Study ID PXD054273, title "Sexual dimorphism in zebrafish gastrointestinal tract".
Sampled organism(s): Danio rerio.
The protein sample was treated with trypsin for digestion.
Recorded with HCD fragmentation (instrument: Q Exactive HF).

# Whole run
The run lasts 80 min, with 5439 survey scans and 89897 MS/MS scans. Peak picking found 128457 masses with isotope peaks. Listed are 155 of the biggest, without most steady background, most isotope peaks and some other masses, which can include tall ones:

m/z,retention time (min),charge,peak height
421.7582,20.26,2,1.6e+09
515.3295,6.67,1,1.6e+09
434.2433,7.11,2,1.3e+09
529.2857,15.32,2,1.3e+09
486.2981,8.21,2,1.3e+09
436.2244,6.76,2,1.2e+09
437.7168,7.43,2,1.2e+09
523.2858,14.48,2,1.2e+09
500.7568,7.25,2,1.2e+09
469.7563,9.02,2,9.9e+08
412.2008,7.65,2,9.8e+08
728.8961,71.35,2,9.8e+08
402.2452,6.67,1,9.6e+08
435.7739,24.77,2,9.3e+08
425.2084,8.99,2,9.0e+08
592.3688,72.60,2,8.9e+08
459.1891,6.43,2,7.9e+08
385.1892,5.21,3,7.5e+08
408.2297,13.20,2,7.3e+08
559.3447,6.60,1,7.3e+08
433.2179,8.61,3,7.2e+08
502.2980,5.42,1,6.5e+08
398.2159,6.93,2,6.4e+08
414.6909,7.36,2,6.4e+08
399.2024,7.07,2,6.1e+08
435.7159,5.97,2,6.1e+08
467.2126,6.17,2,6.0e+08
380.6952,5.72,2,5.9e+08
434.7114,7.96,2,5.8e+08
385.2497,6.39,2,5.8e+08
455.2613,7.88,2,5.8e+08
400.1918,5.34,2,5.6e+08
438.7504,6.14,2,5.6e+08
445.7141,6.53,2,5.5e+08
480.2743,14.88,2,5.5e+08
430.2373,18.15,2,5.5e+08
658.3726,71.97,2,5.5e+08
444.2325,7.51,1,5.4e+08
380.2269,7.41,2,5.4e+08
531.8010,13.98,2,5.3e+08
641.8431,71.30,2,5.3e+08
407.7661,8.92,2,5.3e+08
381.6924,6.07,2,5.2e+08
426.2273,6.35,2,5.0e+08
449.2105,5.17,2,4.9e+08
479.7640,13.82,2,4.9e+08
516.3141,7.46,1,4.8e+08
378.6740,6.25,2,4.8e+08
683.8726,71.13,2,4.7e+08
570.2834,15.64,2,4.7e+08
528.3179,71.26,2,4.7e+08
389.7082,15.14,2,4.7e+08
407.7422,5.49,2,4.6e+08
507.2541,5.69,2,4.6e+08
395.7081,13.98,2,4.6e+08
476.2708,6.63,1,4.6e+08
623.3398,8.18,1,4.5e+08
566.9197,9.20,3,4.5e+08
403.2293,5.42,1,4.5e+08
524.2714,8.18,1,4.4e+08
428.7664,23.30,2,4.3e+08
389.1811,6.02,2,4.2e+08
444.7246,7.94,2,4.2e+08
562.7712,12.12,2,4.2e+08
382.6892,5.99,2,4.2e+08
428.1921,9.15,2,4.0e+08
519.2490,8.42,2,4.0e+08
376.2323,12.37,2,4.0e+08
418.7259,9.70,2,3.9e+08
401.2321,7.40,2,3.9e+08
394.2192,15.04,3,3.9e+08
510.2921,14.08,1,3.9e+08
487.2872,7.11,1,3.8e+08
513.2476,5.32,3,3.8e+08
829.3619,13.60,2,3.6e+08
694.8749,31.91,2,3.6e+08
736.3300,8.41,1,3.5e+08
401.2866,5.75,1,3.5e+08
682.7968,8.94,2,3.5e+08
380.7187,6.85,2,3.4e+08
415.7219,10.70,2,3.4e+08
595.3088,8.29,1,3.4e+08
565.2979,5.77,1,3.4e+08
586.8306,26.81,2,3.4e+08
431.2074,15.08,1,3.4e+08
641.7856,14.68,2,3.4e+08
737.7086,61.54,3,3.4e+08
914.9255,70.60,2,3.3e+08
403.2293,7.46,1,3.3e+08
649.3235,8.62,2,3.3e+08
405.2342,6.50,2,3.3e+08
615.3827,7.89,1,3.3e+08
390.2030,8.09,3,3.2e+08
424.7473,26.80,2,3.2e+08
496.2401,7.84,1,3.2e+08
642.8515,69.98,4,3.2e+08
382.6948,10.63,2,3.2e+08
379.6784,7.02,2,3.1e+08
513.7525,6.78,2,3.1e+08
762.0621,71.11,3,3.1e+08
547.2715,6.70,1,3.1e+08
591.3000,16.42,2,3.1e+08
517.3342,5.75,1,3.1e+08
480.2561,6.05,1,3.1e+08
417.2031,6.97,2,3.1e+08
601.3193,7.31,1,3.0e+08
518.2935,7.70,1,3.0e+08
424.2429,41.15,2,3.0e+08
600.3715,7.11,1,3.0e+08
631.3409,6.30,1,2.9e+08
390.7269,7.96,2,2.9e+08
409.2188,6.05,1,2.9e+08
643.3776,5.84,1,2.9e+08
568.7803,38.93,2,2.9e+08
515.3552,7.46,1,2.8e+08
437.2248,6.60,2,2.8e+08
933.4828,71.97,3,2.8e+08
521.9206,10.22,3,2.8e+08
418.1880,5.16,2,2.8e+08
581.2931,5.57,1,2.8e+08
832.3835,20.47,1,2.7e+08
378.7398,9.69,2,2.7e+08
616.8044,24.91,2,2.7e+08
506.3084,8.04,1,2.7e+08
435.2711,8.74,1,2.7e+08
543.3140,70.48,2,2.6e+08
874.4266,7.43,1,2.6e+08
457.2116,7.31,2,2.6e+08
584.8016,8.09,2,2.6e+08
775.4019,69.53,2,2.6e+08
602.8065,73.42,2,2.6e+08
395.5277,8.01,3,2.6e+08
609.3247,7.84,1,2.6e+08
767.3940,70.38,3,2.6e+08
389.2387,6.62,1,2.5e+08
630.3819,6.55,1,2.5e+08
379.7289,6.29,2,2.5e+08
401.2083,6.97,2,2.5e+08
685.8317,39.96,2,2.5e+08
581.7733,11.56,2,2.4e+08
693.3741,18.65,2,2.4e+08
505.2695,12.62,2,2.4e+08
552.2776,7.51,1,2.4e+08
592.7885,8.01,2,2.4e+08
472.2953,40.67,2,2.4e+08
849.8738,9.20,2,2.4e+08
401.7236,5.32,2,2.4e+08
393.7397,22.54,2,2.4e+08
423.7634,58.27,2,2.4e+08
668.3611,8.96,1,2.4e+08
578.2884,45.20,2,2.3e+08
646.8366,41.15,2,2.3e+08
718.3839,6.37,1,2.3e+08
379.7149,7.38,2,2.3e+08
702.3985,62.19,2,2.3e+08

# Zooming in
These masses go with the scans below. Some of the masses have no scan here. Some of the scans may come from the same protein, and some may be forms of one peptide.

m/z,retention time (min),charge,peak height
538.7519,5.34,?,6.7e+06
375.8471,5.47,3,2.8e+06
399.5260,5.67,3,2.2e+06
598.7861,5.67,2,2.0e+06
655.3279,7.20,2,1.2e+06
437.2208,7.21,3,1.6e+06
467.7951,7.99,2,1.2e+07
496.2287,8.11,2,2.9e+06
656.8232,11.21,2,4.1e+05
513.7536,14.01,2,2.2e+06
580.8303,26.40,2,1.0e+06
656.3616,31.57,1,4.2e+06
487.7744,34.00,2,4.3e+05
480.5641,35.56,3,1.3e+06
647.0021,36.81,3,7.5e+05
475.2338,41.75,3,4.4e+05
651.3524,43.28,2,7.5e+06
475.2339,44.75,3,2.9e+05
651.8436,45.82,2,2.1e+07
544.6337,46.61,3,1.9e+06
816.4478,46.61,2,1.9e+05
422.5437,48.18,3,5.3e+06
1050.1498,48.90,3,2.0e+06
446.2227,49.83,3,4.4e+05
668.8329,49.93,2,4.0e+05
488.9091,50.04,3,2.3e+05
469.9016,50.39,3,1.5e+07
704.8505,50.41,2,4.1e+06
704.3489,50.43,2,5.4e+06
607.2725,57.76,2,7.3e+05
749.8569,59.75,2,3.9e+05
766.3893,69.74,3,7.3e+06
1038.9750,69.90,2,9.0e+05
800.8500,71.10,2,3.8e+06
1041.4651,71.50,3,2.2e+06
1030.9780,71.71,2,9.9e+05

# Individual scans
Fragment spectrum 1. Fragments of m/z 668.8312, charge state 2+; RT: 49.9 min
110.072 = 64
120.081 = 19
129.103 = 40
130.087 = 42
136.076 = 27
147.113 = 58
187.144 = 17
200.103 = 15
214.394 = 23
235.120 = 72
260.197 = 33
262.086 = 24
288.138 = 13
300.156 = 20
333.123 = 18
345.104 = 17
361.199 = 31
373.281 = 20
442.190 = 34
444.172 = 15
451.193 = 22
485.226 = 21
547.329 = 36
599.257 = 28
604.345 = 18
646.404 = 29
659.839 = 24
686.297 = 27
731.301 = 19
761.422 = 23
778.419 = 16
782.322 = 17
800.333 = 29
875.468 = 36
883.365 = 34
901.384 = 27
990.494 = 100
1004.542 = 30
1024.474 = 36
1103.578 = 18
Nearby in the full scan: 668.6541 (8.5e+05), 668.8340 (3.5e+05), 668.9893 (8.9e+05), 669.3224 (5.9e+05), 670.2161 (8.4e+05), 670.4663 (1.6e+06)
Best match: no reliable match

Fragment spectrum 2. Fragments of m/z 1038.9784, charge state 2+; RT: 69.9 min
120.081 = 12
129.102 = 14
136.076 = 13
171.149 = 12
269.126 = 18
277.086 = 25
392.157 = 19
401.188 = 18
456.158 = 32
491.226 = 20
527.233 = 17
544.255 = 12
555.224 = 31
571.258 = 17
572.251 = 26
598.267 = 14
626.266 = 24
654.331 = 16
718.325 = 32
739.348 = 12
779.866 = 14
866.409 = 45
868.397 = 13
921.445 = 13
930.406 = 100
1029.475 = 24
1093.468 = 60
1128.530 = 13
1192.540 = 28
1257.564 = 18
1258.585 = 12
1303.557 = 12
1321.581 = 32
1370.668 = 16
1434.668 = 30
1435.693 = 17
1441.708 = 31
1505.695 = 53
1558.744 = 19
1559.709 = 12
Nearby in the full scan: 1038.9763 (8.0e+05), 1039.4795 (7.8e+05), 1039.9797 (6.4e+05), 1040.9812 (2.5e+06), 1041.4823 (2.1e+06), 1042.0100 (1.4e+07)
Best match: NGPM(+15.99)GVALEVYPDFM(+15.99)NYK [confident, 99%]
Source protein: Dipeptidyl peptidase 1 (ctsc, Q6P2V1)
Fragment ions:
571.258: y(4)
718.325: y(5) +F
930.406: y(7) +PD
1093.468: y(8) +Y
1192.540: y(9) +V
1321.581: y(10) +E
1434.668: y(11) +L
1505.695: y(12) +A
269.126: b(3) +NGP
572.251: b(6) +M(+15.99)GV
129.102: y(1)-H2O
654.331: y(5)-CH4SO
866.409: y(7)-CH4SO
1029.475: y(8)-CH4SO
1303.557: y(10)-H2O
1370.668: y(11)-CH4SO
1441.708: y(12)-CH4SO
456.158: b(5)-NH3
555.224: b(6)-NH3
626.266: b(7)-NH3
739.348: b(8)-NH3
868.397: b(9)-NH3
544.255: a(6)
401.188: internal-PM(+15.99)GV
120.081: imm(F)
136.076: imm(Y)

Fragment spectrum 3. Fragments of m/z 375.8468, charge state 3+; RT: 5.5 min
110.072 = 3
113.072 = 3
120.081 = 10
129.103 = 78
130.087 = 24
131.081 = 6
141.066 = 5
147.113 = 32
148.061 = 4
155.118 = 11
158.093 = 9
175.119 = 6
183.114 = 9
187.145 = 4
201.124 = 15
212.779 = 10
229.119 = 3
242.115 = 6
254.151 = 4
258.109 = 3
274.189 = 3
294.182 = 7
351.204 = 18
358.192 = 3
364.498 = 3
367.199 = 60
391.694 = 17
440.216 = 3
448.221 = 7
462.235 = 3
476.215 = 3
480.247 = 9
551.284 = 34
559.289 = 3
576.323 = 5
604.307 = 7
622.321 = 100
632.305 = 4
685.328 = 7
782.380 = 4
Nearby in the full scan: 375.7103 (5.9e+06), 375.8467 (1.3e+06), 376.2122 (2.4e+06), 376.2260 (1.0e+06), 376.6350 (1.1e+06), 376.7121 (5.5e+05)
Best match: NAGTPGAGHTDK [possible, 60%]
Source protein: Pyridoxal-dependent decarboxylase domain-containing protein 1 (pdxdc1, Q66HY8), if the peptide is right
Fragment ions:
147.113: y(1) +K
685.328: y(7)
782.380: y(8) +P
391.694: y(8)(2+)
129.103: y(1)-H2O
130.087: y(1)-NH3
242.115: y(4)-NH3(2+)
158.093: a(2)
110.072: imm(H)

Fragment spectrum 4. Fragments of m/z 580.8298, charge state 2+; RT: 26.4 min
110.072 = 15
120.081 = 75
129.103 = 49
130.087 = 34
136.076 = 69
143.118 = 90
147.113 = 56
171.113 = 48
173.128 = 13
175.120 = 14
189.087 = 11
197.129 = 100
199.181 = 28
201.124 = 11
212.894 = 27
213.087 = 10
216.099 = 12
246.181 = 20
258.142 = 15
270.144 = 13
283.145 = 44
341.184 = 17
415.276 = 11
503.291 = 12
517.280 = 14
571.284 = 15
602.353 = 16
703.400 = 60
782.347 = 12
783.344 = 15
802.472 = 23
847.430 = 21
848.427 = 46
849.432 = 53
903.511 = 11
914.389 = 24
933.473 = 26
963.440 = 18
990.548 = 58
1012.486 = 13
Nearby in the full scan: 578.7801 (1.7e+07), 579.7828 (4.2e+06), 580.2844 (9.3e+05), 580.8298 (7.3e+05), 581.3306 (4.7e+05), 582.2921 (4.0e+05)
Best match: AVSTVTVDLQK [confident, 99%]
Source protein: Dipeptidyl peptidase 1 (ctsc, Q6P2V1)
Fragment ions:
147.113: y(1) +K
602.353: y(5)
703.400: y(6) +T
802.472: y(7) +V
903.511: y(8) +T
990.548: y(9) +S
171.113: b(2) +AV
129.103: y(1)-H2O
130.087: y(1)-NH3
341.184: b(4)-H2O
143.118: a(2)

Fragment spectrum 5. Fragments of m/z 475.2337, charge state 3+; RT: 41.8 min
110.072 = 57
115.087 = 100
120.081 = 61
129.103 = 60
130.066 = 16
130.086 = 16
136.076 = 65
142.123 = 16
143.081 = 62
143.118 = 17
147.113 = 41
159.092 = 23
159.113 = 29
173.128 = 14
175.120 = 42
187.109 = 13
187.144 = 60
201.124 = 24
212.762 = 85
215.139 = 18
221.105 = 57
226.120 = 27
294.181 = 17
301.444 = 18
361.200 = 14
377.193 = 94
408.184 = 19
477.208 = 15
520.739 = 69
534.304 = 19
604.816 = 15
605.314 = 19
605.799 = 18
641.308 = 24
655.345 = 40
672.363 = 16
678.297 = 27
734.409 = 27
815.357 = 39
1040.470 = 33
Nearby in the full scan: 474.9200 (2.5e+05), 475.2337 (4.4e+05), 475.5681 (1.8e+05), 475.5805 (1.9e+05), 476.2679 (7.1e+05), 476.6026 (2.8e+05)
Best match: AAAGLPQHWDW(+15.99)R [likely, 65%]; alternatively AAAGLPQHW(+15.99)DWR [unlikely, 10%]
The doubt is over which residue is modified.
Source protein: a variant or close relative of Dipeptidyl peptidase 1 (ctsc, Q6P2V1), if the peptide is right
Fragment ions under the best match:
175.120: y(1) +R
377.193: y(2) +W(+15.99)
678.297: y(4) +WD
815.357: y(5) +H
408.184: y(5)(2+)
1040.470: y(7) +PQ
520.739: y(7)(2+)
605.799: y(9)(2+) +GL
641.308: y(10)(2+) +A
143.081: b(2) +AA
115.087: a(2)
226.120: internal-PQ
110.072: imm(H)
159.092: imm(W)

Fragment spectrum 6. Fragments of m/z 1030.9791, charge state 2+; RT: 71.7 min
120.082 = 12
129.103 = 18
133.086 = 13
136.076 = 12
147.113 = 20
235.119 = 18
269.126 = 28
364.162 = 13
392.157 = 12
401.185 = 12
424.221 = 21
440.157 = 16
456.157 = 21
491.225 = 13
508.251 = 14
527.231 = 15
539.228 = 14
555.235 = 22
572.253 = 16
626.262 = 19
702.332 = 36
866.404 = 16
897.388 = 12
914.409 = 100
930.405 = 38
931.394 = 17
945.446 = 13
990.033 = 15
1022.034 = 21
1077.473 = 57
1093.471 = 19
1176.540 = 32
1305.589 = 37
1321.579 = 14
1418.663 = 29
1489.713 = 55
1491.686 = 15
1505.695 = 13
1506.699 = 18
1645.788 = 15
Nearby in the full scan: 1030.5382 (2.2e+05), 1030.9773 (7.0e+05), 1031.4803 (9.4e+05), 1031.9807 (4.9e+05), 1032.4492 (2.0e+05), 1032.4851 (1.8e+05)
Relative to scan 2, the neutral mass is about 16.00 Da lighter. Shared peaks include that scan's b(3) and b(6). Moved by the same mass: that scan's y(5) to 702.332, y(7) to 914.409, y(8) to 1077.473, y(9) to 1176.540, y(10) to 1305.589.
Best match: NGPM(+15.99)GVALEVYPDFMNYK [confident, 99%]
Source protein: Dipeptidyl peptidase 1 (ctsc, Q6P2V1)
Fragment ions:
147.113: y(1) +K
424.221: y(3) +NY
702.332: y(5) +FM
914.409: y(7) +PD
1077.473: y(8) +Y
1176.540: y(9) +V
1305.589: y(10) +E
1418.663: y(11) +L
1489.713: y(12) +A
1645.788: y(14) +GV
945.446: y(16)(2+) +PM(+15.99)
269.126: b(3) +NGP
572.253: b(6) +M(+15.99)GV
1506.699: b(14)
129.103: y(1)-H2O
897.388: y(7)-NH3
456.157: b(5)-NH3
508.251: b(6)-CH4SO
626.262: b(7)-NH3
401.185: internal-PM(+15.99)GV
120.082: imm(F)
136.076: imm(Y)

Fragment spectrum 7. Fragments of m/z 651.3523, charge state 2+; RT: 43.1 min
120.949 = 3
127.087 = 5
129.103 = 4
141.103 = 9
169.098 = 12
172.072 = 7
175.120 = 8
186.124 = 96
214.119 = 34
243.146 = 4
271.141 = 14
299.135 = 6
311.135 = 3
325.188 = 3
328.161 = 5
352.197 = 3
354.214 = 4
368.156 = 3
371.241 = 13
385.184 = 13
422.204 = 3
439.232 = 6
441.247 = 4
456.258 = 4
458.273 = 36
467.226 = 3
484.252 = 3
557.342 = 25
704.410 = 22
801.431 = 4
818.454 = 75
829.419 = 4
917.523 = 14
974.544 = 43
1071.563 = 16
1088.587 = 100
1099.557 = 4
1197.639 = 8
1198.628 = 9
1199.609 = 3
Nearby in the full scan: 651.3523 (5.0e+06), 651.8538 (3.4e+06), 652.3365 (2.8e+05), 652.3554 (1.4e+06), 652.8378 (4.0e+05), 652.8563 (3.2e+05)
Best match: NVNGVNFVSPVR [confident, 99%]
Source protein: Dipeptidyl peptidase 1 (ctsc, Q6P2V1)
Fragment ions:
175.120: y(1) +R
371.241: y(3) +PV
458.273: y(4) +S
557.342: y(5) +V
704.410: y(6) +F
818.454: y(7) +N
917.523: y(8) +V
974.544: y(9) +G
1088.587: y(10) +N
214.119: b(2) +NV
328.161: b(3) +N
385.184: b(4) +G
484.252: b(5) +V
354.214: y(3)-NH3
441.247: y(4)-NH3
801.431: y(7)-NH3
1071.563: y(10)-NH3
311.135: b(3)-NH3
368.156: b(4)-NH3
467.226: b(5)-NH3
186.124: a(2)
456.258: a(5)
172.072: internal-NG
271.141: internal-VNG

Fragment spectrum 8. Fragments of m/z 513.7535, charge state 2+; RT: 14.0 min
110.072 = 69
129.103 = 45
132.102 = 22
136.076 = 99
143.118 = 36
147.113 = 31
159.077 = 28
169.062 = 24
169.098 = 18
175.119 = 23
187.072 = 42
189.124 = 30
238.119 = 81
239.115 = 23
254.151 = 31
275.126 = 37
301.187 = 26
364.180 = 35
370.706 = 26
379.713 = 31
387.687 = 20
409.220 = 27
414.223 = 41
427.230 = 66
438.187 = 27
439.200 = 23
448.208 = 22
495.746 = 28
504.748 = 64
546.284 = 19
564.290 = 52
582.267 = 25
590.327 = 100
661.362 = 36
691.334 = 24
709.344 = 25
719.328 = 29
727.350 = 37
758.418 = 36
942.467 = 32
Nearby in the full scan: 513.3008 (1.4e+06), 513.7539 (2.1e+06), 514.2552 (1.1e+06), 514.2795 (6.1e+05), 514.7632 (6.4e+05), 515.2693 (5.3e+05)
Best match: EGIYHHTGL [confident, 99%]
Source protein: Dipeptidyl peptidase 1 (ctsc, Q6P2V1)
Fragment ions:
132.102: y(1) +L
189.124: y(2) +G
427.230: y(4) +HT
564.290: y(5) +H
727.350: y(6) +Y
364.180: y(6)(2+)
187.072: b(2) +EG
448.208: b(8)(2+)
409.220: y(4)-H2O
546.284: y(5)-H2O
709.344: y(6)-H2O
169.062: b(2)-H2O
582.267: b(5)-H2O
719.328: b(6)-H2O
439.200: b(8)-H2O(2+)
159.077: a(2)
504.748: p-H2O(2+)
239.115: internal-HT
275.126: internal-HH
438.187: internal-YHH
110.072: imm(H)
136.076: imm(Y)

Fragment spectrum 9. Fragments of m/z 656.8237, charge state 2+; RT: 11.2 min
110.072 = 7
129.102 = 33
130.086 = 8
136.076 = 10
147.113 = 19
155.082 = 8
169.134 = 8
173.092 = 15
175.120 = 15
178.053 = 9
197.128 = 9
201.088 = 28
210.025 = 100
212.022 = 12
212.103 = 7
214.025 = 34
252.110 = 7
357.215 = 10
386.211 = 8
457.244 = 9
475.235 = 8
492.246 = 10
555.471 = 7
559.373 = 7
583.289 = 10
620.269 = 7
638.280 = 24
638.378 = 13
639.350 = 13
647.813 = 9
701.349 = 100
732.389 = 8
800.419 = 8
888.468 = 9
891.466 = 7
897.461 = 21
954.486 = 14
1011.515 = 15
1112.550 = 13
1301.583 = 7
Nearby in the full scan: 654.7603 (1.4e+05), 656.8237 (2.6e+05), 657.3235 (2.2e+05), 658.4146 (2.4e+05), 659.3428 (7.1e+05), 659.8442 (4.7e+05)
Best match: AETGGPVPEEAQK [confident, 99%]
Source protein: Sarcospan (sspn, A0AB40ED77)
Fragment ions:
147.113: y(1) +K
701.349: y(6)
800.419: y(7) +V
897.461: y(8) +P
954.486: y(9) +G
1011.515: y(10) +G
1112.550: y(11) +T
201.088: b(2) +AE
129.102: y(1)-H2O
130.086: y(1)-NH3
457.244: y(4)-H2O
173.092: a(2)
647.813: p-H2O(2+)
212.103: internal-GGP

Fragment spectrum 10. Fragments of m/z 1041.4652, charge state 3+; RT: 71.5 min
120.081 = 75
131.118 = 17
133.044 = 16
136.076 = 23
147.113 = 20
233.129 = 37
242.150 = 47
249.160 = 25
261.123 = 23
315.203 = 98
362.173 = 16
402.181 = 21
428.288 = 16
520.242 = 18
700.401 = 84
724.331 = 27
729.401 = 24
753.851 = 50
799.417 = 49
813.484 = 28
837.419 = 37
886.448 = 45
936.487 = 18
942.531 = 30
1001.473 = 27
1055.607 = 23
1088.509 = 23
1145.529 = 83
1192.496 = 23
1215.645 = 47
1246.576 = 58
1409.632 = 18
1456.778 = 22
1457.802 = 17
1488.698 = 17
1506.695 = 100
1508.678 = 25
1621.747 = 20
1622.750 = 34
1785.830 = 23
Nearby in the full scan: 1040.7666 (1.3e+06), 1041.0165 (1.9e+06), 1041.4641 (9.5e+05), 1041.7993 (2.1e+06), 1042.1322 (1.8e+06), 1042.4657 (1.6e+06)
Best match: YIQDFGIVEEDC(+57.02)FPYTGSDSPC(+57.02)NLPAK [confident, 99%]
Source protein: Dipeptidyl peptidase 1 (ctsc, Q6P2V1)
Fragment ions:
147.113: y(1) +K
315.203: y(3) +PA
428.288: y(4) +L
799.417: y(7) +PC(+57.02)N
886.448: y(8) +S
1001.473: y(9) +D
1088.509: y(10) +S
1145.529: y(11) +G
1246.576: y(12) +T
1409.632: y(13) +Y
1506.695: y(14) +P
753.851: y(14)(2+)
520.242: b(4)
724.331: b(6) +FG
837.419: b(7) +I
936.487: b(8) +V
249.160: a(2)
233.129: internal-PY-CO
242.150: internal-IQ
261.123: internal-PY
362.173: internal-PYT
120.081: imm(F)
133.044: imm(C(cam))
136.076: imm(Y)

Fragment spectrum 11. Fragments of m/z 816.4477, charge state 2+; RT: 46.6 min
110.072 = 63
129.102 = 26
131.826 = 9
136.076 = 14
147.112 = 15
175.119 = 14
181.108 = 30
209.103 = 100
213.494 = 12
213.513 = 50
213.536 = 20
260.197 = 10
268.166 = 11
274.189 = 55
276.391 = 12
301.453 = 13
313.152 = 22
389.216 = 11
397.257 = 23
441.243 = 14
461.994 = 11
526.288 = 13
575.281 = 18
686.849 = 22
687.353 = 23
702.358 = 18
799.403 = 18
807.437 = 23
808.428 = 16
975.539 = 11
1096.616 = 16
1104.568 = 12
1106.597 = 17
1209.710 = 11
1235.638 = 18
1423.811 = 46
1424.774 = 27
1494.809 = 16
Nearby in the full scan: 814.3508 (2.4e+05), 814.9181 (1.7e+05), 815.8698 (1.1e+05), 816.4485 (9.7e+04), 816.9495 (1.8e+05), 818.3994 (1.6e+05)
Best match: HASQLSQQLLEHLK [probable, 90%]
Source protein: Pyridoxal-dependent decarboxylase domain-containing protein 1 (pdxdc1, Q66HY8)
Fragment ions:
147.112: y(1) +K
260.197: y(2) +L
397.257: y(3) +H
1423.811: y(12)
1494.809: y(13) +A
209.103: b(2) +HA
1106.597: b(10)
1235.638: b(11) +E
686.849: b(12)(2+) +H
129.102: y(1)-H2O
181.108: a(2)
807.437: p-H2O(2+)
110.072: imm(H)
687.353: b(12)(2+)+i

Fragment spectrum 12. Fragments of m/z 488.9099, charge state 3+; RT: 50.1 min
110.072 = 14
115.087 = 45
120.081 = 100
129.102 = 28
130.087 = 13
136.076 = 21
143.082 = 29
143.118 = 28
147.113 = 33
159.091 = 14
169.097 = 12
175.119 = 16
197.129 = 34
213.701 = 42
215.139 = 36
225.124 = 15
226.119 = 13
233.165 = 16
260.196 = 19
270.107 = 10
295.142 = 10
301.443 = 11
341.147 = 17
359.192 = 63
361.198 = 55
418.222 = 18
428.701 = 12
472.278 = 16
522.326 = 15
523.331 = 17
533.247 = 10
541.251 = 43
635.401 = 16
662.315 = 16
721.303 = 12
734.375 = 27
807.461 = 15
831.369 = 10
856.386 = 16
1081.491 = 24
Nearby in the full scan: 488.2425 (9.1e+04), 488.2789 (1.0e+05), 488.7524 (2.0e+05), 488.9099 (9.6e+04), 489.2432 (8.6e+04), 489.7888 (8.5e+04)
Best match: AAAGLPQHWD(+57.02)WR [possible, 40%]; alternatively AAAGLPQH(+57.02)WDWR [unlikely, 30%]
The doubt is over which residue is modified.
Source protein: a variant or close relative of Dipeptidyl peptidase 1 (ctsc, Q6P2V1), if the peptide is right
Fragment ions under the best match:
175.119: y(1) +R
361.198: y(2) +W
533.247: y(3) +D(+57.02)
856.386: y(5) +HW
428.701: y(5)(2+)
1081.491: y(7) +PQ
541.251: y(7)(2+)
143.082: b(2) +AA
115.087: a(2)
721.303: internal-PQHWD(+57.02)
110.072: imm(H)
159.091: imm(W)

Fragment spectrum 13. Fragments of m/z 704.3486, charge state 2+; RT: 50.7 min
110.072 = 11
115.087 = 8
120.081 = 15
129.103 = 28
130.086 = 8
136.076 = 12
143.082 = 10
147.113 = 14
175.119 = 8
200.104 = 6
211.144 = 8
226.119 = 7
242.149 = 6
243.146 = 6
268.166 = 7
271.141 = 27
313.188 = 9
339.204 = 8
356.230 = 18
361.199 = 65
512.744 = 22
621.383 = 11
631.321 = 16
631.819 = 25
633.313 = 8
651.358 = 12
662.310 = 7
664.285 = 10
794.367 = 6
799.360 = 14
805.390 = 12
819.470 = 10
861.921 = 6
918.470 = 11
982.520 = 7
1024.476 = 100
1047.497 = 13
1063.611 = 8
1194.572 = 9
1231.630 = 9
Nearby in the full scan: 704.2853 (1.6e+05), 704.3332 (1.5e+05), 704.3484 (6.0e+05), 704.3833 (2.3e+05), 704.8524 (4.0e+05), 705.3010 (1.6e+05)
Best match: AAAGLPQHWDWR [confident, 99%]
Source protein: a variant or close relative of Dipeptidyl peptidase 1 (ctsc, Q6P2V1)
Fragment ions:
175.119: y(1) +R
361.199: y(2) +W
662.310: y(4) +WD
799.360: y(5) +H
1024.476: y(7) +PQ
512.744: y(7)(2+)
1194.572: y(9) +GL
633.313: y(10)(2+) +A
143.082: b(2) +AA
271.141: b(4) +AG
1047.497: b(10)
115.087: a(2)
243.146: a(4)
200.104: internal-AAG
211.144: internal-LP
226.119: internal-PQ
242.149: internal-AGL
268.166: internal-GLP
313.188: internal-AAGL
339.204: internal-LPQ
664.285: internal-PQHWD
110.072: imm(H)

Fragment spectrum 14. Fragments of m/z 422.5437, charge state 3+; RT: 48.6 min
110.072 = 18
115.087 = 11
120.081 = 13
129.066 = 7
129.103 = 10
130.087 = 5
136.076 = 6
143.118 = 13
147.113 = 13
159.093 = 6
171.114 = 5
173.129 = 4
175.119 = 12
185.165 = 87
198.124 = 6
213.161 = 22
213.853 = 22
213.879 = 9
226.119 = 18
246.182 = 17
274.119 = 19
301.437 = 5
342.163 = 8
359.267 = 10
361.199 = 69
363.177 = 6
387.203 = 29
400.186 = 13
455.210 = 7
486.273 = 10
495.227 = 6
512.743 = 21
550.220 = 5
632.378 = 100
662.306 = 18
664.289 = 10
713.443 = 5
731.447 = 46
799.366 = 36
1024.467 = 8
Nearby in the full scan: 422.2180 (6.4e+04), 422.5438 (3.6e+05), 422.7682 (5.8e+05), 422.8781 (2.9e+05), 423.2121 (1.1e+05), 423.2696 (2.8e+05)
Against scan 13, this peptide measures about 142.07 Da lighter. The peaks in common include that scan's y(1), y(2), y(4), y(5) and y(7)(2+). Shifted by that mass: that scan's b(4) to 129.066 (b(2) here).
Best match: AGLPQHWDWR [confident, 99%]
Source protein: a variant or close relative of Dipeptidyl peptidase 1 (ctsc, Q6P2V1)
Fragment ions:
175.119: y(1) +R
361.199: y(2) +W
662.306: y(4) +WD
799.366: y(5) +H
400.186: y(5)(2+)
512.743: y(7)(2+) +PQ
342.163: y(7)(3+)
129.066: b(2) +AG
455.210: y(6)-H2O(2+)
363.177: internal-PQH
664.289: internal-PQHWD
110.072: imm(H)
159.093: imm(W)

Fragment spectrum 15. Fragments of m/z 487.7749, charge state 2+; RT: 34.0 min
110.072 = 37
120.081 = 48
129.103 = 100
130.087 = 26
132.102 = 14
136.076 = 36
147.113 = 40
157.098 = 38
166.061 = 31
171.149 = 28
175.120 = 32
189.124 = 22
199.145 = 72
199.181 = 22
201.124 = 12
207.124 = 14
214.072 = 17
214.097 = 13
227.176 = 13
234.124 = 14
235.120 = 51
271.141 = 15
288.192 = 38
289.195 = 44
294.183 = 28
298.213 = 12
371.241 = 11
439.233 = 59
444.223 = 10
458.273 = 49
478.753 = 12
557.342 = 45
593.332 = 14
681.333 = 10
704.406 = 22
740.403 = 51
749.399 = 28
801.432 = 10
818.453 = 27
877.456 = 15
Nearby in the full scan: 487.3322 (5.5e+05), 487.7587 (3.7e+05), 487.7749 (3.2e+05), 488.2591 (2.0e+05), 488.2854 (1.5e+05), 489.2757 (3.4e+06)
Against scan 7, this peptide measures about 327.15 Da lighter. Recurring here: scan 7's y(1), y(3), y(4), y(5), y(6) and y(7). Shifted by that mass: that scan's b(5) to 157.098 (b(2) here).
Best match: GVNFVSPVR [confident, 99%]
Source protein: Dipeptidyl peptidase 1 (ctsc, Q6P2V1)
Fragment ions:
175.120: y(1) +R
371.241: y(3) +PV
458.273: y(4) +S
557.342: y(5) +V
704.406: y(6) +F
818.453: y(7) +N
157.098: b(2) +GV
271.141: b(3) +N
801.432: y(7)-NH3
129.103: a(2)
120.081: imm(F)

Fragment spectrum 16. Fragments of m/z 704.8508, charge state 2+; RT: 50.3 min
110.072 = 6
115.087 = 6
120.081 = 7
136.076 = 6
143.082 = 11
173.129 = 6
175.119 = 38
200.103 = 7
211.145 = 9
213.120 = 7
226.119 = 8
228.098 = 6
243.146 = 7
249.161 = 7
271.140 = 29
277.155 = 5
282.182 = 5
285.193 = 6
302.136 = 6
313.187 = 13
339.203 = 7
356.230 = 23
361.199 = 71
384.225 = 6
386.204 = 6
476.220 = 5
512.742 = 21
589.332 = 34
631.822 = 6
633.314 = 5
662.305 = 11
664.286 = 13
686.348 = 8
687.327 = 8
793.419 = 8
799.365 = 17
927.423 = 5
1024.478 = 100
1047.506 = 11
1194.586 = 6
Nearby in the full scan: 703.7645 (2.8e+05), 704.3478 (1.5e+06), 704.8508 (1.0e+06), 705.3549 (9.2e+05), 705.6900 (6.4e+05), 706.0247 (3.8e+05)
Best match: AAAGLPQHWDWR picked at isotope +1 [confident, 99%]
Source protein: a variant or close relative of Dipeptidyl peptidase 1 (ctsc, Q6P2V1)
Fragment ions:
175.119: y(1) +R
361.199: y(2) +W
662.305: y(4) +WD
799.365: y(5) +H
927.423: y(6) +Q
1024.478: y(7) +P
512.742: y(7)(2+)
1194.586: y(9) +GL
633.314: y(10)(2+) +A
143.082: b(2) +AA
271.140: b(4) +AG
384.225: b(5) +L
1047.506: b(10)
115.087: a(2)
243.146: a(4)
356.230: a(5)
200.103: internal-AAG
211.145: internal-LP
226.119: internal-PQ
313.187: internal-AAGL
339.203: internal-LPQ
664.286: internal-PQHWD
110.072: imm(H)

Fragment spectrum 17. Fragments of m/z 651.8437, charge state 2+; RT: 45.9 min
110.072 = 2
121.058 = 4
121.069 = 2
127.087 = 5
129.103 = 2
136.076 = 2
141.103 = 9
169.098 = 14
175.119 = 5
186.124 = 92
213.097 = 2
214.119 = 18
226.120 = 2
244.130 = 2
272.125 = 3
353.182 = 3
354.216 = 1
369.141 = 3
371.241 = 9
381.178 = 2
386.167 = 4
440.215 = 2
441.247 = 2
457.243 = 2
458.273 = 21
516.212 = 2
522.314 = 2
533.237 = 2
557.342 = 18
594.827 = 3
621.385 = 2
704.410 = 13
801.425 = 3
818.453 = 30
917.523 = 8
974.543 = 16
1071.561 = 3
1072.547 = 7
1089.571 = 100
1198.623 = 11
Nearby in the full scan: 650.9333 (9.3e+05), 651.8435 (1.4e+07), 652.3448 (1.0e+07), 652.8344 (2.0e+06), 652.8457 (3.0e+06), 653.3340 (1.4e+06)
Compared with scan 7, the neutral mass is about 0.98 Da heavier. The peaks in common include that scan's y(1), y(3), y(4), y(5), y(6), y(7), y(8) and y(9). Shifted by that mass: that scan's b(4) to 386.167, y(10) to 1089.571.
Best match: NVN(+0.98)GVNFVSPVR [confident, 99%]
Source protein: Dipeptidyl peptidase 1 (ctsc, Q6P2V1)
Fragment ions:
175.119: y(1) +R
371.241: y(3) +PV
458.273: y(4) +S
557.342: y(5) +V
704.410: y(6) +F
818.453: y(7) +N
917.523: y(8) +V
974.543: y(9) +G
1089.571: y(10) +N(+0.98)
594.827: y(11)(2+) +V
214.119: b(2) +NV
386.167: b(4) +N(+0.98)G
354.216: y(3)-NH3
441.247: y(4)-NH3
801.425: y(7)-NH3
1071.561: y(10)-H2O
1072.547: y(10)-NH3
369.141: b(4)-NH3
186.124: a(2)
272.125: internal-VN(+0.98)G

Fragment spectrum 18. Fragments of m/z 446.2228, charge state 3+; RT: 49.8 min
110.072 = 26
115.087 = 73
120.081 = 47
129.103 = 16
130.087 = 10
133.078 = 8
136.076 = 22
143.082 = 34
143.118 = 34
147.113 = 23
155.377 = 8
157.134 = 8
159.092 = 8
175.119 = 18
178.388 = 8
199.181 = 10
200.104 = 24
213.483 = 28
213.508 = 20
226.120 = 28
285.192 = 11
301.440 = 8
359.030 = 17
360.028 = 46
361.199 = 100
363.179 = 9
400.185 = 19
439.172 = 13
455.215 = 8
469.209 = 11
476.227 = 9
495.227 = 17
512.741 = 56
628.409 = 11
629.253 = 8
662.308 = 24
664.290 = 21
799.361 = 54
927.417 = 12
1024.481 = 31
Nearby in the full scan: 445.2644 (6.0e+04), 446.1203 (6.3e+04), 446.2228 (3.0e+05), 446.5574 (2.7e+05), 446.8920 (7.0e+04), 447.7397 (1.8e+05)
Against scan 13, this peptide measures about 71.04 Da lighter. The peaks in common include that scan's b(2), y(1), y(2), y(4), y(5), y(7) and y(7)(2+). Shifted by that mass: scan 13's b(4) to 200.104 (b(3) here).
Best match: AAGLPQHWDWR [confident, 99%]
Source protein: a variant or close relative of Dipeptidyl peptidase 1 (ctsc, Q6P2V1)
Fragment ions:
175.119: y(1) +R
361.199: y(2) +W
476.227: y(3) +D
662.308: y(4) +W
799.361: y(5) +H
400.185: y(5)(2+)
927.417: y(6) +Q
1024.481: y(7) +P
512.741: y(7)(2+)
143.082: b(2) +AA
200.104: b(3) +G
455.215: y(6)-H2O(2+)
115.087: a(2)
226.120: internal-PQ
363.179: internal-PQH
439.172: internal-HWD
110.072: imm(H)
159.092: imm(W)

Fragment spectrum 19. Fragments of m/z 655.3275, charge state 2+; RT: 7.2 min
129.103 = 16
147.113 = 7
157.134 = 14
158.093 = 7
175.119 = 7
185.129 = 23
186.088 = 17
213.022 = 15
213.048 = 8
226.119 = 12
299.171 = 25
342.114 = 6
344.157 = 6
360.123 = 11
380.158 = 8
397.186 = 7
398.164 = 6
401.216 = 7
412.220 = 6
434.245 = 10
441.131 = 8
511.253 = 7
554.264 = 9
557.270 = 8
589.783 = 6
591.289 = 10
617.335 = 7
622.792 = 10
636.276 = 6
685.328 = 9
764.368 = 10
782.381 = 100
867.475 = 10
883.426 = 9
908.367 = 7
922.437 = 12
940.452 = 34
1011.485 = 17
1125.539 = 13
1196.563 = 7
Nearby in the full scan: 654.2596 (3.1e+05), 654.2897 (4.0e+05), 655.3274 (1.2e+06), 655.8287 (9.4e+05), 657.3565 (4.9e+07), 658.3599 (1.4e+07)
Best match: IANAGTPGAGHTDK [confident, 99%]
Source protein: Pyridoxal-dependent decarboxylase domain-containing protein 1 (pdxdc1, Q66HY8)
Fragment ions:
147.113: y(1) +K
557.270: y(5)
685.328: y(7) +GA
782.381: y(8) +P
883.426: y(9) +T
940.452: y(10) +G
1011.485: y(11) +A
1125.539: y(12) +N
1196.563: y(13) +A
185.129: b(2) +IA
299.171: b(3) +N
129.103: y(1)-H2O
764.368: y(8)-H2O
922.437: y(10)-H2O
554.264: y(12)-H2O(2+)
589.783: y(13)-H2O(2+)
511.253: b(6)-NH3
157.134: a(2)
158.093: internal-AN-CO
186.088: internal-AN
226.119: internal-PGA
344.157: internal-NAGT

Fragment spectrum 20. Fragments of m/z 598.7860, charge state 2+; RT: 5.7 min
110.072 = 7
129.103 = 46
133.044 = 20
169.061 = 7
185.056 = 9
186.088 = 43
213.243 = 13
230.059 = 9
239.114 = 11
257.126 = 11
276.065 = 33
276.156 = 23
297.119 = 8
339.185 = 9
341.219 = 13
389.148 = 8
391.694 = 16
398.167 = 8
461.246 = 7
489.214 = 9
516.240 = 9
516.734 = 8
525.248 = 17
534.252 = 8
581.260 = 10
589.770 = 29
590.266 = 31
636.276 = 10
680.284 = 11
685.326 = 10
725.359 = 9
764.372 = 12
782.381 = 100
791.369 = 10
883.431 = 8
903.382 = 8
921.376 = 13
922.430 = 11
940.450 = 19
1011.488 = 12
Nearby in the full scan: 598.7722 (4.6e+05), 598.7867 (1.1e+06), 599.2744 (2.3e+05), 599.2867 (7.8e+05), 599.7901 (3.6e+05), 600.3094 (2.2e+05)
Against scan 19, the neutral mass is about 113.08 Da lighter. Shared peaks include scan 19's y(7), y(8), y(9), y(10) and y(11). Shifted by that mass: that scan's b(3) to 186.088 (b(2) here).
Best match: ANAGTPGAGHTDK [probable, 90%]
Source protein: Pyridoxal-dependent decarboxylase domain-containing protein 1 (pdxdc1, Q66HY8)
Fragment ions:
685.326: y(7)
782.381: y(8) +P
391.694: y(8)(2+)
883.431: y(9) +T
940.450: y(10) +G
1011.488: y(11) +A
186.088: b(2) +AN
257.126: b(3) +A
129.103: y(1)-H2O
764.372: y(8)-H2O
169.061: b(2)-NH3
239.114: b(3)-H2O
297.119: b(4)-NH3
398.167: b(5)-NH3
516.734: b(12)-H2O(2+)
110.072: imm(H)

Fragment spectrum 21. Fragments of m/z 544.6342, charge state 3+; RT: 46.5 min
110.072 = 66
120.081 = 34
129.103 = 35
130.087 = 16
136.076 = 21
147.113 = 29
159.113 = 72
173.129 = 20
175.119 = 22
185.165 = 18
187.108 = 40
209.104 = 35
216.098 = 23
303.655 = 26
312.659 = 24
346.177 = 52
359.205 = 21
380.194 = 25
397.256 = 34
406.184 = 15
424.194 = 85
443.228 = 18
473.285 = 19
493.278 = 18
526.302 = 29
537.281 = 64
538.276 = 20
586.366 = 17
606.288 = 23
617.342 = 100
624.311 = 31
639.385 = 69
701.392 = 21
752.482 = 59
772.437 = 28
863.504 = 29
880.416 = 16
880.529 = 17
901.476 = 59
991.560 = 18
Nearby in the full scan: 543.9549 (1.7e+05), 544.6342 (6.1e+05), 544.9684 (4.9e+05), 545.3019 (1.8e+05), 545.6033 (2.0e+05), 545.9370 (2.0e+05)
Same neutral mass as scan 11, in a different charge state and at about the same time. The peaks in common include scan 11's b(2), y(1) and y(3).
Best match: HASQLSQQLLEHLK [confident, 99%]
Source protein: Pyridoxal-dependent decarboxylase domain-containing protein 1 (pdxdc1, Q66HY8)
Fragment ions:
147.113: y(1) +K
397.256: y(3) +HL
526.302: y(4) +E
639.385: y(5) +L
880.529: y(7) +QL
209.104: b(2) +HA
424.194: b(4) +SQ
537.281: b(5) +L
624.311: b(6) +S
312.659: b(6)(2+)
129.103: y(1)-H2O
130.087: y(1)-NH3
863.504: y(7)-NH3
991.560: y(8)-NH3
406.184: b(4)-H2O
303.655: b(6)-H2O(2+)
216.098: internal-SQ
380.194: internal-LEH
493.278: internal-LLEH
110.072: imm(H)

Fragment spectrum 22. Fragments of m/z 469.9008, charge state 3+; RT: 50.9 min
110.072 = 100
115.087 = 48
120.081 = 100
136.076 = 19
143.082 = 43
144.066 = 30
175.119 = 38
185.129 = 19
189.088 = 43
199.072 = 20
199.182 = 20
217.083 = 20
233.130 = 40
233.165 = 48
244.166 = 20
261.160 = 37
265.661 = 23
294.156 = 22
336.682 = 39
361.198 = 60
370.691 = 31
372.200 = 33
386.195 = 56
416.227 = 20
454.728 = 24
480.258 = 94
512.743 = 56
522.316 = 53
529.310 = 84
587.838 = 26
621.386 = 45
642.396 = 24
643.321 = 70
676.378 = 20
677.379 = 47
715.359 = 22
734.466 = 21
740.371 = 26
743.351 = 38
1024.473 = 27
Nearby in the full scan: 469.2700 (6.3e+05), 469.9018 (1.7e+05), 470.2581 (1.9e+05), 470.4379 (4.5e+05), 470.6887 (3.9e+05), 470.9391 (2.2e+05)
The same neutral mass as scan 13, in a different charge state and at about the same time. The peaks in common include that scan's b(2), y(1), y(2), y(7) and y(7)(2+).
Best match: AAAGLPQHWDWR [probable, 90%]
Source protein: a variant or close relative of Dipeptidyl peptidase 1 (ctsc, Q6P2V1)
Fragment ions:
175.119: y(1) +R
361.198: y(2) +W
1024.473: y(7)
512.743: y(7)(2+)
143.082: b(2) +AA
115.087: a(2)
110.072: imm(H)

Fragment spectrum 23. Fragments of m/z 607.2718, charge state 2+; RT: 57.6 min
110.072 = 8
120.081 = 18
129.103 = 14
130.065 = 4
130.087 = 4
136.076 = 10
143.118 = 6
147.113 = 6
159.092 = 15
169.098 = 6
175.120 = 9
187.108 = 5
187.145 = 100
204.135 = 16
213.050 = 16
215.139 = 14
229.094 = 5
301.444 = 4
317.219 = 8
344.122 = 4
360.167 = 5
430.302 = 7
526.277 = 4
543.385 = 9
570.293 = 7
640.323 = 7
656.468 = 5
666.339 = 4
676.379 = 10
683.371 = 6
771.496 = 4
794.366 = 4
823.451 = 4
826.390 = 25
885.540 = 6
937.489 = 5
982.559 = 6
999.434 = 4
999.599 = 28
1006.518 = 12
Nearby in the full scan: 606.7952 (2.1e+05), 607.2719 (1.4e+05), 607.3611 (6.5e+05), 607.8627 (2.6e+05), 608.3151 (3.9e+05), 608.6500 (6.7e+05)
Best match: GSGWGENGFFR [likely, 80%]
Source protein: Dipeptidyl peptidase 1 (ctsc, Q6P2V1), if the peptide is right
Fragment ions:
175.120: y(1) +R
526.277: y(4) +GFF
640.323: y(5) +N
826.390: y(7) +GE
120.081: imm(F)
159.092: imm(W)

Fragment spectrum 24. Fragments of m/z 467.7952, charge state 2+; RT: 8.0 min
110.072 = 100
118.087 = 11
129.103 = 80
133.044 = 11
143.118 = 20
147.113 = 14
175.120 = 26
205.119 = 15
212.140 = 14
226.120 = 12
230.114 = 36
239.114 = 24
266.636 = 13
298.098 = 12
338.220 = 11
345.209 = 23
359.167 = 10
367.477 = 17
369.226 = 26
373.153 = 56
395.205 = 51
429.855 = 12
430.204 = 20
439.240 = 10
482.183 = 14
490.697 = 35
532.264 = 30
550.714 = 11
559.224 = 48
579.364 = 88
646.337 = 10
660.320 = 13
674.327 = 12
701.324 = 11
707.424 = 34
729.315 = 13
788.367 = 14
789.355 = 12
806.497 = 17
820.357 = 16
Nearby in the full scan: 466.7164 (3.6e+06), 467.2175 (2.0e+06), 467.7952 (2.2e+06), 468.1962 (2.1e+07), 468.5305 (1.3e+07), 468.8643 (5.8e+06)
Best match: KVQPIPPR [confident, 99%]
Source protein: Dipeptidyl peptidase 1 (ctsc, Q6P2V1)
Fragment ions:
175.120: y(1) +R
369.226: y(3) +PP
579.364: y(5) +PI
707.424: y(6) +Q
806.497: y(7) +V
338.220: b(3)-H2O
Likely also present: DGIHC(+57.02)C(+57.02)QHGYR (3+, m/z 468.20): y(3) 395.205, y(4) 532.264, y(5) 660.320, y(6) 820.357

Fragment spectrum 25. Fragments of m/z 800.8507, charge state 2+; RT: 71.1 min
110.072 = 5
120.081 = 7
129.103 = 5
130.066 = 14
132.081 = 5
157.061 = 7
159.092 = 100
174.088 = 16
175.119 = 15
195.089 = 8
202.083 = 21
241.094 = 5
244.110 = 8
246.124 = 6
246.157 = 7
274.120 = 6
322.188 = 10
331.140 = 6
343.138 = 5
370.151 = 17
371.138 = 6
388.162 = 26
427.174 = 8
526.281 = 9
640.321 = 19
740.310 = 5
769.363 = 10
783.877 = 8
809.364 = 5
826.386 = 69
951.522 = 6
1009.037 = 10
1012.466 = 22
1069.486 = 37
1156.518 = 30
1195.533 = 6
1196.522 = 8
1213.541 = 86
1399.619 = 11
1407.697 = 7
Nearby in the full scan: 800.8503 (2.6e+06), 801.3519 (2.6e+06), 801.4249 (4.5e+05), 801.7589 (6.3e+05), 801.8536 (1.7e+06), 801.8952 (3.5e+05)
Best match: NSWGSGWGENGFFR [confident, 99%]
Source protein: Dipeptidyl peptidase 1 (ctsc, Q6P2V1)
Fragment ions:
175.119: y(1) +R
322.188: y(2) +F
526.281: y(4) +GF
640.321: y(5) +N
769.363: y(6) +E
826.386: y(7) +G
1012.466: y(8) +W
1069.486: y(9) +G
1156.518: y(10) +S
1213.541: y(11) +G
1399.619: y(12) +W
202.083: b(2) +NS
388.162: b(3) +W
809.364: y(7)-NH3
1195.533: y(11)-H2O
1196.522: y(11)-NH3
370.151: b(3)-H2O
371.138: b(3)-NH3
427.174: b(4)-H2O
174.088: a(2)
244.110: internal-WG
246.124: internal-SW-CO
274.120: internal-SW
331.140: internal-SWG
120.081: imm(F)
159.092: imm(W)

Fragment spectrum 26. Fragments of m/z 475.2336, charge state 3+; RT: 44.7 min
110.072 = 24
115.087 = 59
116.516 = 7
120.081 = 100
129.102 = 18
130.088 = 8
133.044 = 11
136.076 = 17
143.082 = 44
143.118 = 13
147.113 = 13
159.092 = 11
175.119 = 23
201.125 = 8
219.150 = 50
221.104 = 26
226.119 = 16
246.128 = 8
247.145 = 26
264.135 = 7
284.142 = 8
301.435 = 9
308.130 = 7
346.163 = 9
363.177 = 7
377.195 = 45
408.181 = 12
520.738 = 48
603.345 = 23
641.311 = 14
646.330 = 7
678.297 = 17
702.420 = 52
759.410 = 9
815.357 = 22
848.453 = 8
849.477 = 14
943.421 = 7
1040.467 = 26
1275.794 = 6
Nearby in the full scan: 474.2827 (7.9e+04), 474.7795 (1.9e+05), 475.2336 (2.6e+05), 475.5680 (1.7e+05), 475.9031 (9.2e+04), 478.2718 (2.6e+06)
Against scan 13, the neutral mass is about 16.00 Da heavier. The peaks in common include that scan's b(2) and y(1). Moved by the same mass, divided by the ion's charge: scan 13's y(2) to 377.195, y(4) to 678.297, y(5) to 815.357, y(7) to 1040.467, y(7)(2+) to 520.738.
Best match: AAAGLPQHWDW(+15.99)R [likely, 75%]
Source protein: a variant or close relative of Dipeptidyl peptidase 1 (ctsc, Q6P2V1), if the peptide is right
Fragment ions:
175.119: y(1) +R
377.195: y(2) +W(+15.99)
678.297: y(4) +WD
815.357: y(5) +H
408.181: y(5)(2+)
943.421: y(6) +Q
1040.467: y(7) +P
520.738: y(7)(2+)
641.311: y(10)(2+) +AGL
143.082: b(2) +AA
115.087: a(2)
226.119: internal-PQ
363.177: internal-PQH
110.072: imm(H)
159.092: imm(W)

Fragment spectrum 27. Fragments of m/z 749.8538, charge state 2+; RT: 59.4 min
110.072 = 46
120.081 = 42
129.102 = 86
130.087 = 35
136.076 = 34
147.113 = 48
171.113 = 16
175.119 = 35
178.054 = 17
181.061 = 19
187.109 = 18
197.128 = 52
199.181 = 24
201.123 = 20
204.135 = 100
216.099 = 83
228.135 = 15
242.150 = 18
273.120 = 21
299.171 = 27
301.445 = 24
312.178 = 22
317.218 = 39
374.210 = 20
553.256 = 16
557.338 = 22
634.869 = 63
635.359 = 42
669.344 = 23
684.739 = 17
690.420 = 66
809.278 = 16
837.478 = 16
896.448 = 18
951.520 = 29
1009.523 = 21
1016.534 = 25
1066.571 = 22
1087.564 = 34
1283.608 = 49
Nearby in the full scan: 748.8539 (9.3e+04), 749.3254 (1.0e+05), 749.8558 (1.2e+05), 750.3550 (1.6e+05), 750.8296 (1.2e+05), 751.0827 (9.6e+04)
Best match: SQGC(+57.02)DGGFPYLIGK [confident, 99%]
Source protein: Dipeptidyl peptidase 1 (ctsc, Q6P2V1)
Fragment ions:
147.113: y(1) +K
204.135: y(2) +G
317.218: y(3) +I
690.420: y(6) +PYL
837.478: y(7) +F
951.520: y(9) +GG
1066.571: y(10) +D
1283.608: y(12) +GC(+57.02)
216.099: b(2) +SQ
273.120: b(3) +G
809.278: b(8)
129.102: y(1)-H2O
130.087: y(1)-NH3
187.109: y(2)-NH3
171.113: internal-IG
374.210: internal-PYL
120.081: imm(F)
136.076: imm(Y)

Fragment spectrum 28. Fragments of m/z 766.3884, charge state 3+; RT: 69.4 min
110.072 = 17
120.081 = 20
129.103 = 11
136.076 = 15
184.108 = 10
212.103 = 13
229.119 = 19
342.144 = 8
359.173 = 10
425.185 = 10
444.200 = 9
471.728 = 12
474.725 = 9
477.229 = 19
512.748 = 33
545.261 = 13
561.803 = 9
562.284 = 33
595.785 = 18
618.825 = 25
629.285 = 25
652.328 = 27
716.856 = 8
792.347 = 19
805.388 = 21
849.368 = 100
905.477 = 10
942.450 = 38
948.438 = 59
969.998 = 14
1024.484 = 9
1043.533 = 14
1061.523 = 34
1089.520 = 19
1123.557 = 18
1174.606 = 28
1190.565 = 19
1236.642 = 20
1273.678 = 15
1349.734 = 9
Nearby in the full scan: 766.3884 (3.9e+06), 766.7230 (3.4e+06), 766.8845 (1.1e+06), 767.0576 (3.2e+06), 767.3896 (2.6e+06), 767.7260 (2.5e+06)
Best match: NPFELTNHAVLLVGYGQC(+57.02)HK [confident, 99%]
Source protein: Dipeptidyl peptidase 1 (ctsc, Q6P2V1)
Fragment ions:
444.200: y(3) +C(+57.02)HK
629.285: y(5) +GQ
792.347: y(6) +Y
849.368: y(7) +G
425.185: y(7)(2+)
948.438: y(8) +V
474.725: y(8)(2+)
1061.523: y(9) +L
1174.606: y(10) +L
1273.678: y(11) +V
905.477: y(16)(2+)
969.998: y(17)(2+) +E
1043.533: y(18)(2+) +F
212.103: b(2) +NP
359.173: b(3) +F
477.229: b(8)(2+)
1024.484: b(9) +A
512.748: b(9)(2+)
1123.557: b(10) +V
562.284: b(10)(2+)
1236.642: b(11) +L
618.825: b(11)(2+)
1349.734: b(12) +L
129.103: y(1)-H2O
342.144: b(3)-NH3
184.108: a(2)
110.072: imm(H)
120.081: imm(F)
136.076: imm(Y)

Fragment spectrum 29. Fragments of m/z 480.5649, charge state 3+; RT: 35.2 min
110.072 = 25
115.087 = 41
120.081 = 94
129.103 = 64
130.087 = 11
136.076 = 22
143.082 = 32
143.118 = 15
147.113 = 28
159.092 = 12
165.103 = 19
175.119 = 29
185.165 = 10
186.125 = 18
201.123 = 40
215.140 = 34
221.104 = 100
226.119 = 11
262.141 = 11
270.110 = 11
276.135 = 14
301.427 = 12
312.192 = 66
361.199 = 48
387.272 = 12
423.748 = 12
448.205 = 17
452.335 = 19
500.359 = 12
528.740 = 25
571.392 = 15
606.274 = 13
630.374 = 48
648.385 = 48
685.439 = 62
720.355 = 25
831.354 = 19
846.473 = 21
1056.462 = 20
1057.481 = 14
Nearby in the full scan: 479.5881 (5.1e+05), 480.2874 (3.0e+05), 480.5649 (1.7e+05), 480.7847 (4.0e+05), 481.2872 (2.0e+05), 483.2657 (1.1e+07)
Best match: AAAGLPQHW(+31.99)DWR [possible, 40%]
Source protein: a variant or close relative of Dipeptidyl peptidase 1 (ctsc, Q6P2V1), if the peptide is right
Fragment ions:
175.119: y(1) +R
361.199: y(2) +W
831.354: y(5) +HW(+31.99)D
1056.462: y(7) +PQ
528.740: y(7)(2+)
143.082: b(2) +AA
115.087: a(2)
186.125: a(3)
110.072: imm(H)
159.092: imm(W)

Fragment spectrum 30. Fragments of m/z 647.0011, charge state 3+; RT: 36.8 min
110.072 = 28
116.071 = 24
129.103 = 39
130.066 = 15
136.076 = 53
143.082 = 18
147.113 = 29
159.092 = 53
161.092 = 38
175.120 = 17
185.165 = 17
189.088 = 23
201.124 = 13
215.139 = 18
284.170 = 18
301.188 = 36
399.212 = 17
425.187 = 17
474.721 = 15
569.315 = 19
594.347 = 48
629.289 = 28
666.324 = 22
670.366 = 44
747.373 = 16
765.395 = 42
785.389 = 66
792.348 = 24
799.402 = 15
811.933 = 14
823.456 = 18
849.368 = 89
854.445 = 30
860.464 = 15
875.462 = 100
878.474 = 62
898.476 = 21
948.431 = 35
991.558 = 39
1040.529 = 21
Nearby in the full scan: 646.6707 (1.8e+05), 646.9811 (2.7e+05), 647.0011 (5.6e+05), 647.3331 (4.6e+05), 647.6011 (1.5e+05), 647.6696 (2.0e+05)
Against scan 28, the neutral mass is about 358.16 Da lighter. Recurring here: that scan's y(5), y(6), y(7), y(7)(2+), y(8) and y(8)(2+). Shifted by that mass: scan 28's b(9) to 666.324 (b(6) here), b(10) to 765.395 (b(7) here), b(11) to 878.474 (b(8) here), b(12) to 991.558 (b(9) here).
Best match: ELTNHAVLLVGYGQC(+57.02)HK [confident, 99%]
Source protein: Dipeptidyl peptidase 1 (ctsc, Q6P2V1)
Fragment ions:
147.113: y(1) +K
284.170: y(2) +H
629.289: y(5) +GQC(+57.02)
792.348: y(6) +Y
849.368: y(7) +G
425.187: y(7)(2+)
948.431: y(8) +V
474.721: y(8)(2+)
666.324: b(6)
765.395: b(7) +V
878.474: b(8) +L
991.558: b(9) +L
129.103: y(1)-H2O
747.373: b(7)-H2O
860.464: b(8)-H2O
215.139: a(2)
110.072: imm(H)
136.076: imm(Y)

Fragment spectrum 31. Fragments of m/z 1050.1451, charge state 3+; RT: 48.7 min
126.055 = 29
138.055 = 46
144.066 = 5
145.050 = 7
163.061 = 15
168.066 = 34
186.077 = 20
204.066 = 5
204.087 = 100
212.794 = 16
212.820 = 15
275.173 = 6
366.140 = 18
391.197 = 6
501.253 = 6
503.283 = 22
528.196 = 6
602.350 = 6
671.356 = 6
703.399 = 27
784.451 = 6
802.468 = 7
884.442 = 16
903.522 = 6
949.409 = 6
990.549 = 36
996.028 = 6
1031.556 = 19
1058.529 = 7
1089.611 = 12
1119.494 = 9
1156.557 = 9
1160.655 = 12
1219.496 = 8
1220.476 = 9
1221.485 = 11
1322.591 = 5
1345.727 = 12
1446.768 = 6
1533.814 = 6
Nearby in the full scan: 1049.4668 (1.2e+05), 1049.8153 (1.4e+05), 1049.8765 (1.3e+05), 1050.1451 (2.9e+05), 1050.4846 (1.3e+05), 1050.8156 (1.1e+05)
Best match: unknown

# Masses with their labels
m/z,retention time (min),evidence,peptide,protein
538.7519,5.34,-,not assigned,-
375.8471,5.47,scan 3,NAGTPGAGHTDK (uncertain),"pdxdc1, if the peptide is right"
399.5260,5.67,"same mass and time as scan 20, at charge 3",ANAGTPGAGHTDK,pdxdc1
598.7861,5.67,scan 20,ANAGTPGAGHTDK,pdxdc1
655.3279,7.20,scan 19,IANAGTPGAGHTDK,pdxdc1
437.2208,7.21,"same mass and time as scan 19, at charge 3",IANAGTPGAGHTDK,pdxdc1
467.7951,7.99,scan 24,KVQPIPPR,ctsc
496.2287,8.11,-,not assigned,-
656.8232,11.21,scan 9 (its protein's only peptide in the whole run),AETGGPVPEEAQK,sspn (rests on one peptide)
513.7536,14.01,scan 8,EGIYHHTGL,ctsc
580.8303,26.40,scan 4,AVSTVTVDLQK,ctsc
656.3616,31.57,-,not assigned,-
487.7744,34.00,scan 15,GVNFVSPVR,ctsc
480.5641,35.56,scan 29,AAAGLPQHW(+31.99)DWR (only a guess),"a variant or close relative of ctsc, if the peptide is right"
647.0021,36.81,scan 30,ELTNHAVLLVGYGQC(+57.02)HK,ctsc
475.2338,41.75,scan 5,AAAGLPQHWDW(+15.99)R (uncertain),"a variant or close relative of ctsc, if the peptide is right"
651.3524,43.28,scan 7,NVNGVNFVSPVR,ctsc
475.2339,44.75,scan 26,AAAGLPQHWDW(+15.99)R (uncertain),"a variant or close relative of ctsc, if the peptide is right"
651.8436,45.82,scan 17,NVN(+0.98)GVNFVSPVR,ctsc
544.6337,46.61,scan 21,HASQLSQQLLEHLK,pdxdc1
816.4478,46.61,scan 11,HASQLSQQLLEHLK,pdxdc1
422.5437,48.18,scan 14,AGLPQHWDWR,a variant or close relative of ctsc
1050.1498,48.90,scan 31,not assigned,-
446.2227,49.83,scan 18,AAGLPQHWDWR,a variant or close relative of ctsc
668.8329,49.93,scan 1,not assigned,-
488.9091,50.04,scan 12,AAAGLPQHWD(+57.02)WR (only a guess),"a variant or close relative of ctsc, if the peptide is right"
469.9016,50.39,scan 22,AAAGLPQHWDWR,a variant or close relative of ctsc
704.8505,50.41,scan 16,AAAGLPQHWDWR picked at isotope +1,a variant or close relative of ctsc
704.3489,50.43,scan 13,AAAGLPQHWDWR,a variant or close relative of ctsc
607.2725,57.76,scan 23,GSGWGENGFFR (uncertain),"ctsc, if the peptide is right"
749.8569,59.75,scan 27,SQGC(+57.02)DGGFPYLIGK,ctsc
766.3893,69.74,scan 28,NPFELTNHAVLLVGYGQC(+57.02)HK,ctsc
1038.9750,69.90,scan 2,NGPM(+15.99)GVALEVYPDFM(+15.99)NYK,ctsc
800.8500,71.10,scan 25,NSWGSGWGENGFFR,ctsc
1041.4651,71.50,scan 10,YIQDFGIVEEDC(+57.02)FPYTGSDSPC(+57.02)NLPAK,ctsc
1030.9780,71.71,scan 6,NGPM(+15.99)GVALEVYPDFMNYK,ctsc

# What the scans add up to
- Scans 2, 4, 6, 7, 8, 10, 13, 14, 15, 16, 17, 18, 22, 24, 25, 27, 28 and 30: 14 peptides of Dipeptidyl peptidase 1 (ctsc, Q6P2V1) or of its close relatives. Scans 5, 12, 23, 26 and 29 may belong here too.
- Scans 11, 19, 20 and 21: 3 peptides of Pyridoxal-dependent decarboxylase domain-containing protein 1 (pdxdc1, Q66HY8). These scans cover residues 223-236 and 343-356 of its 751 residues. Scan 3 may belong here too.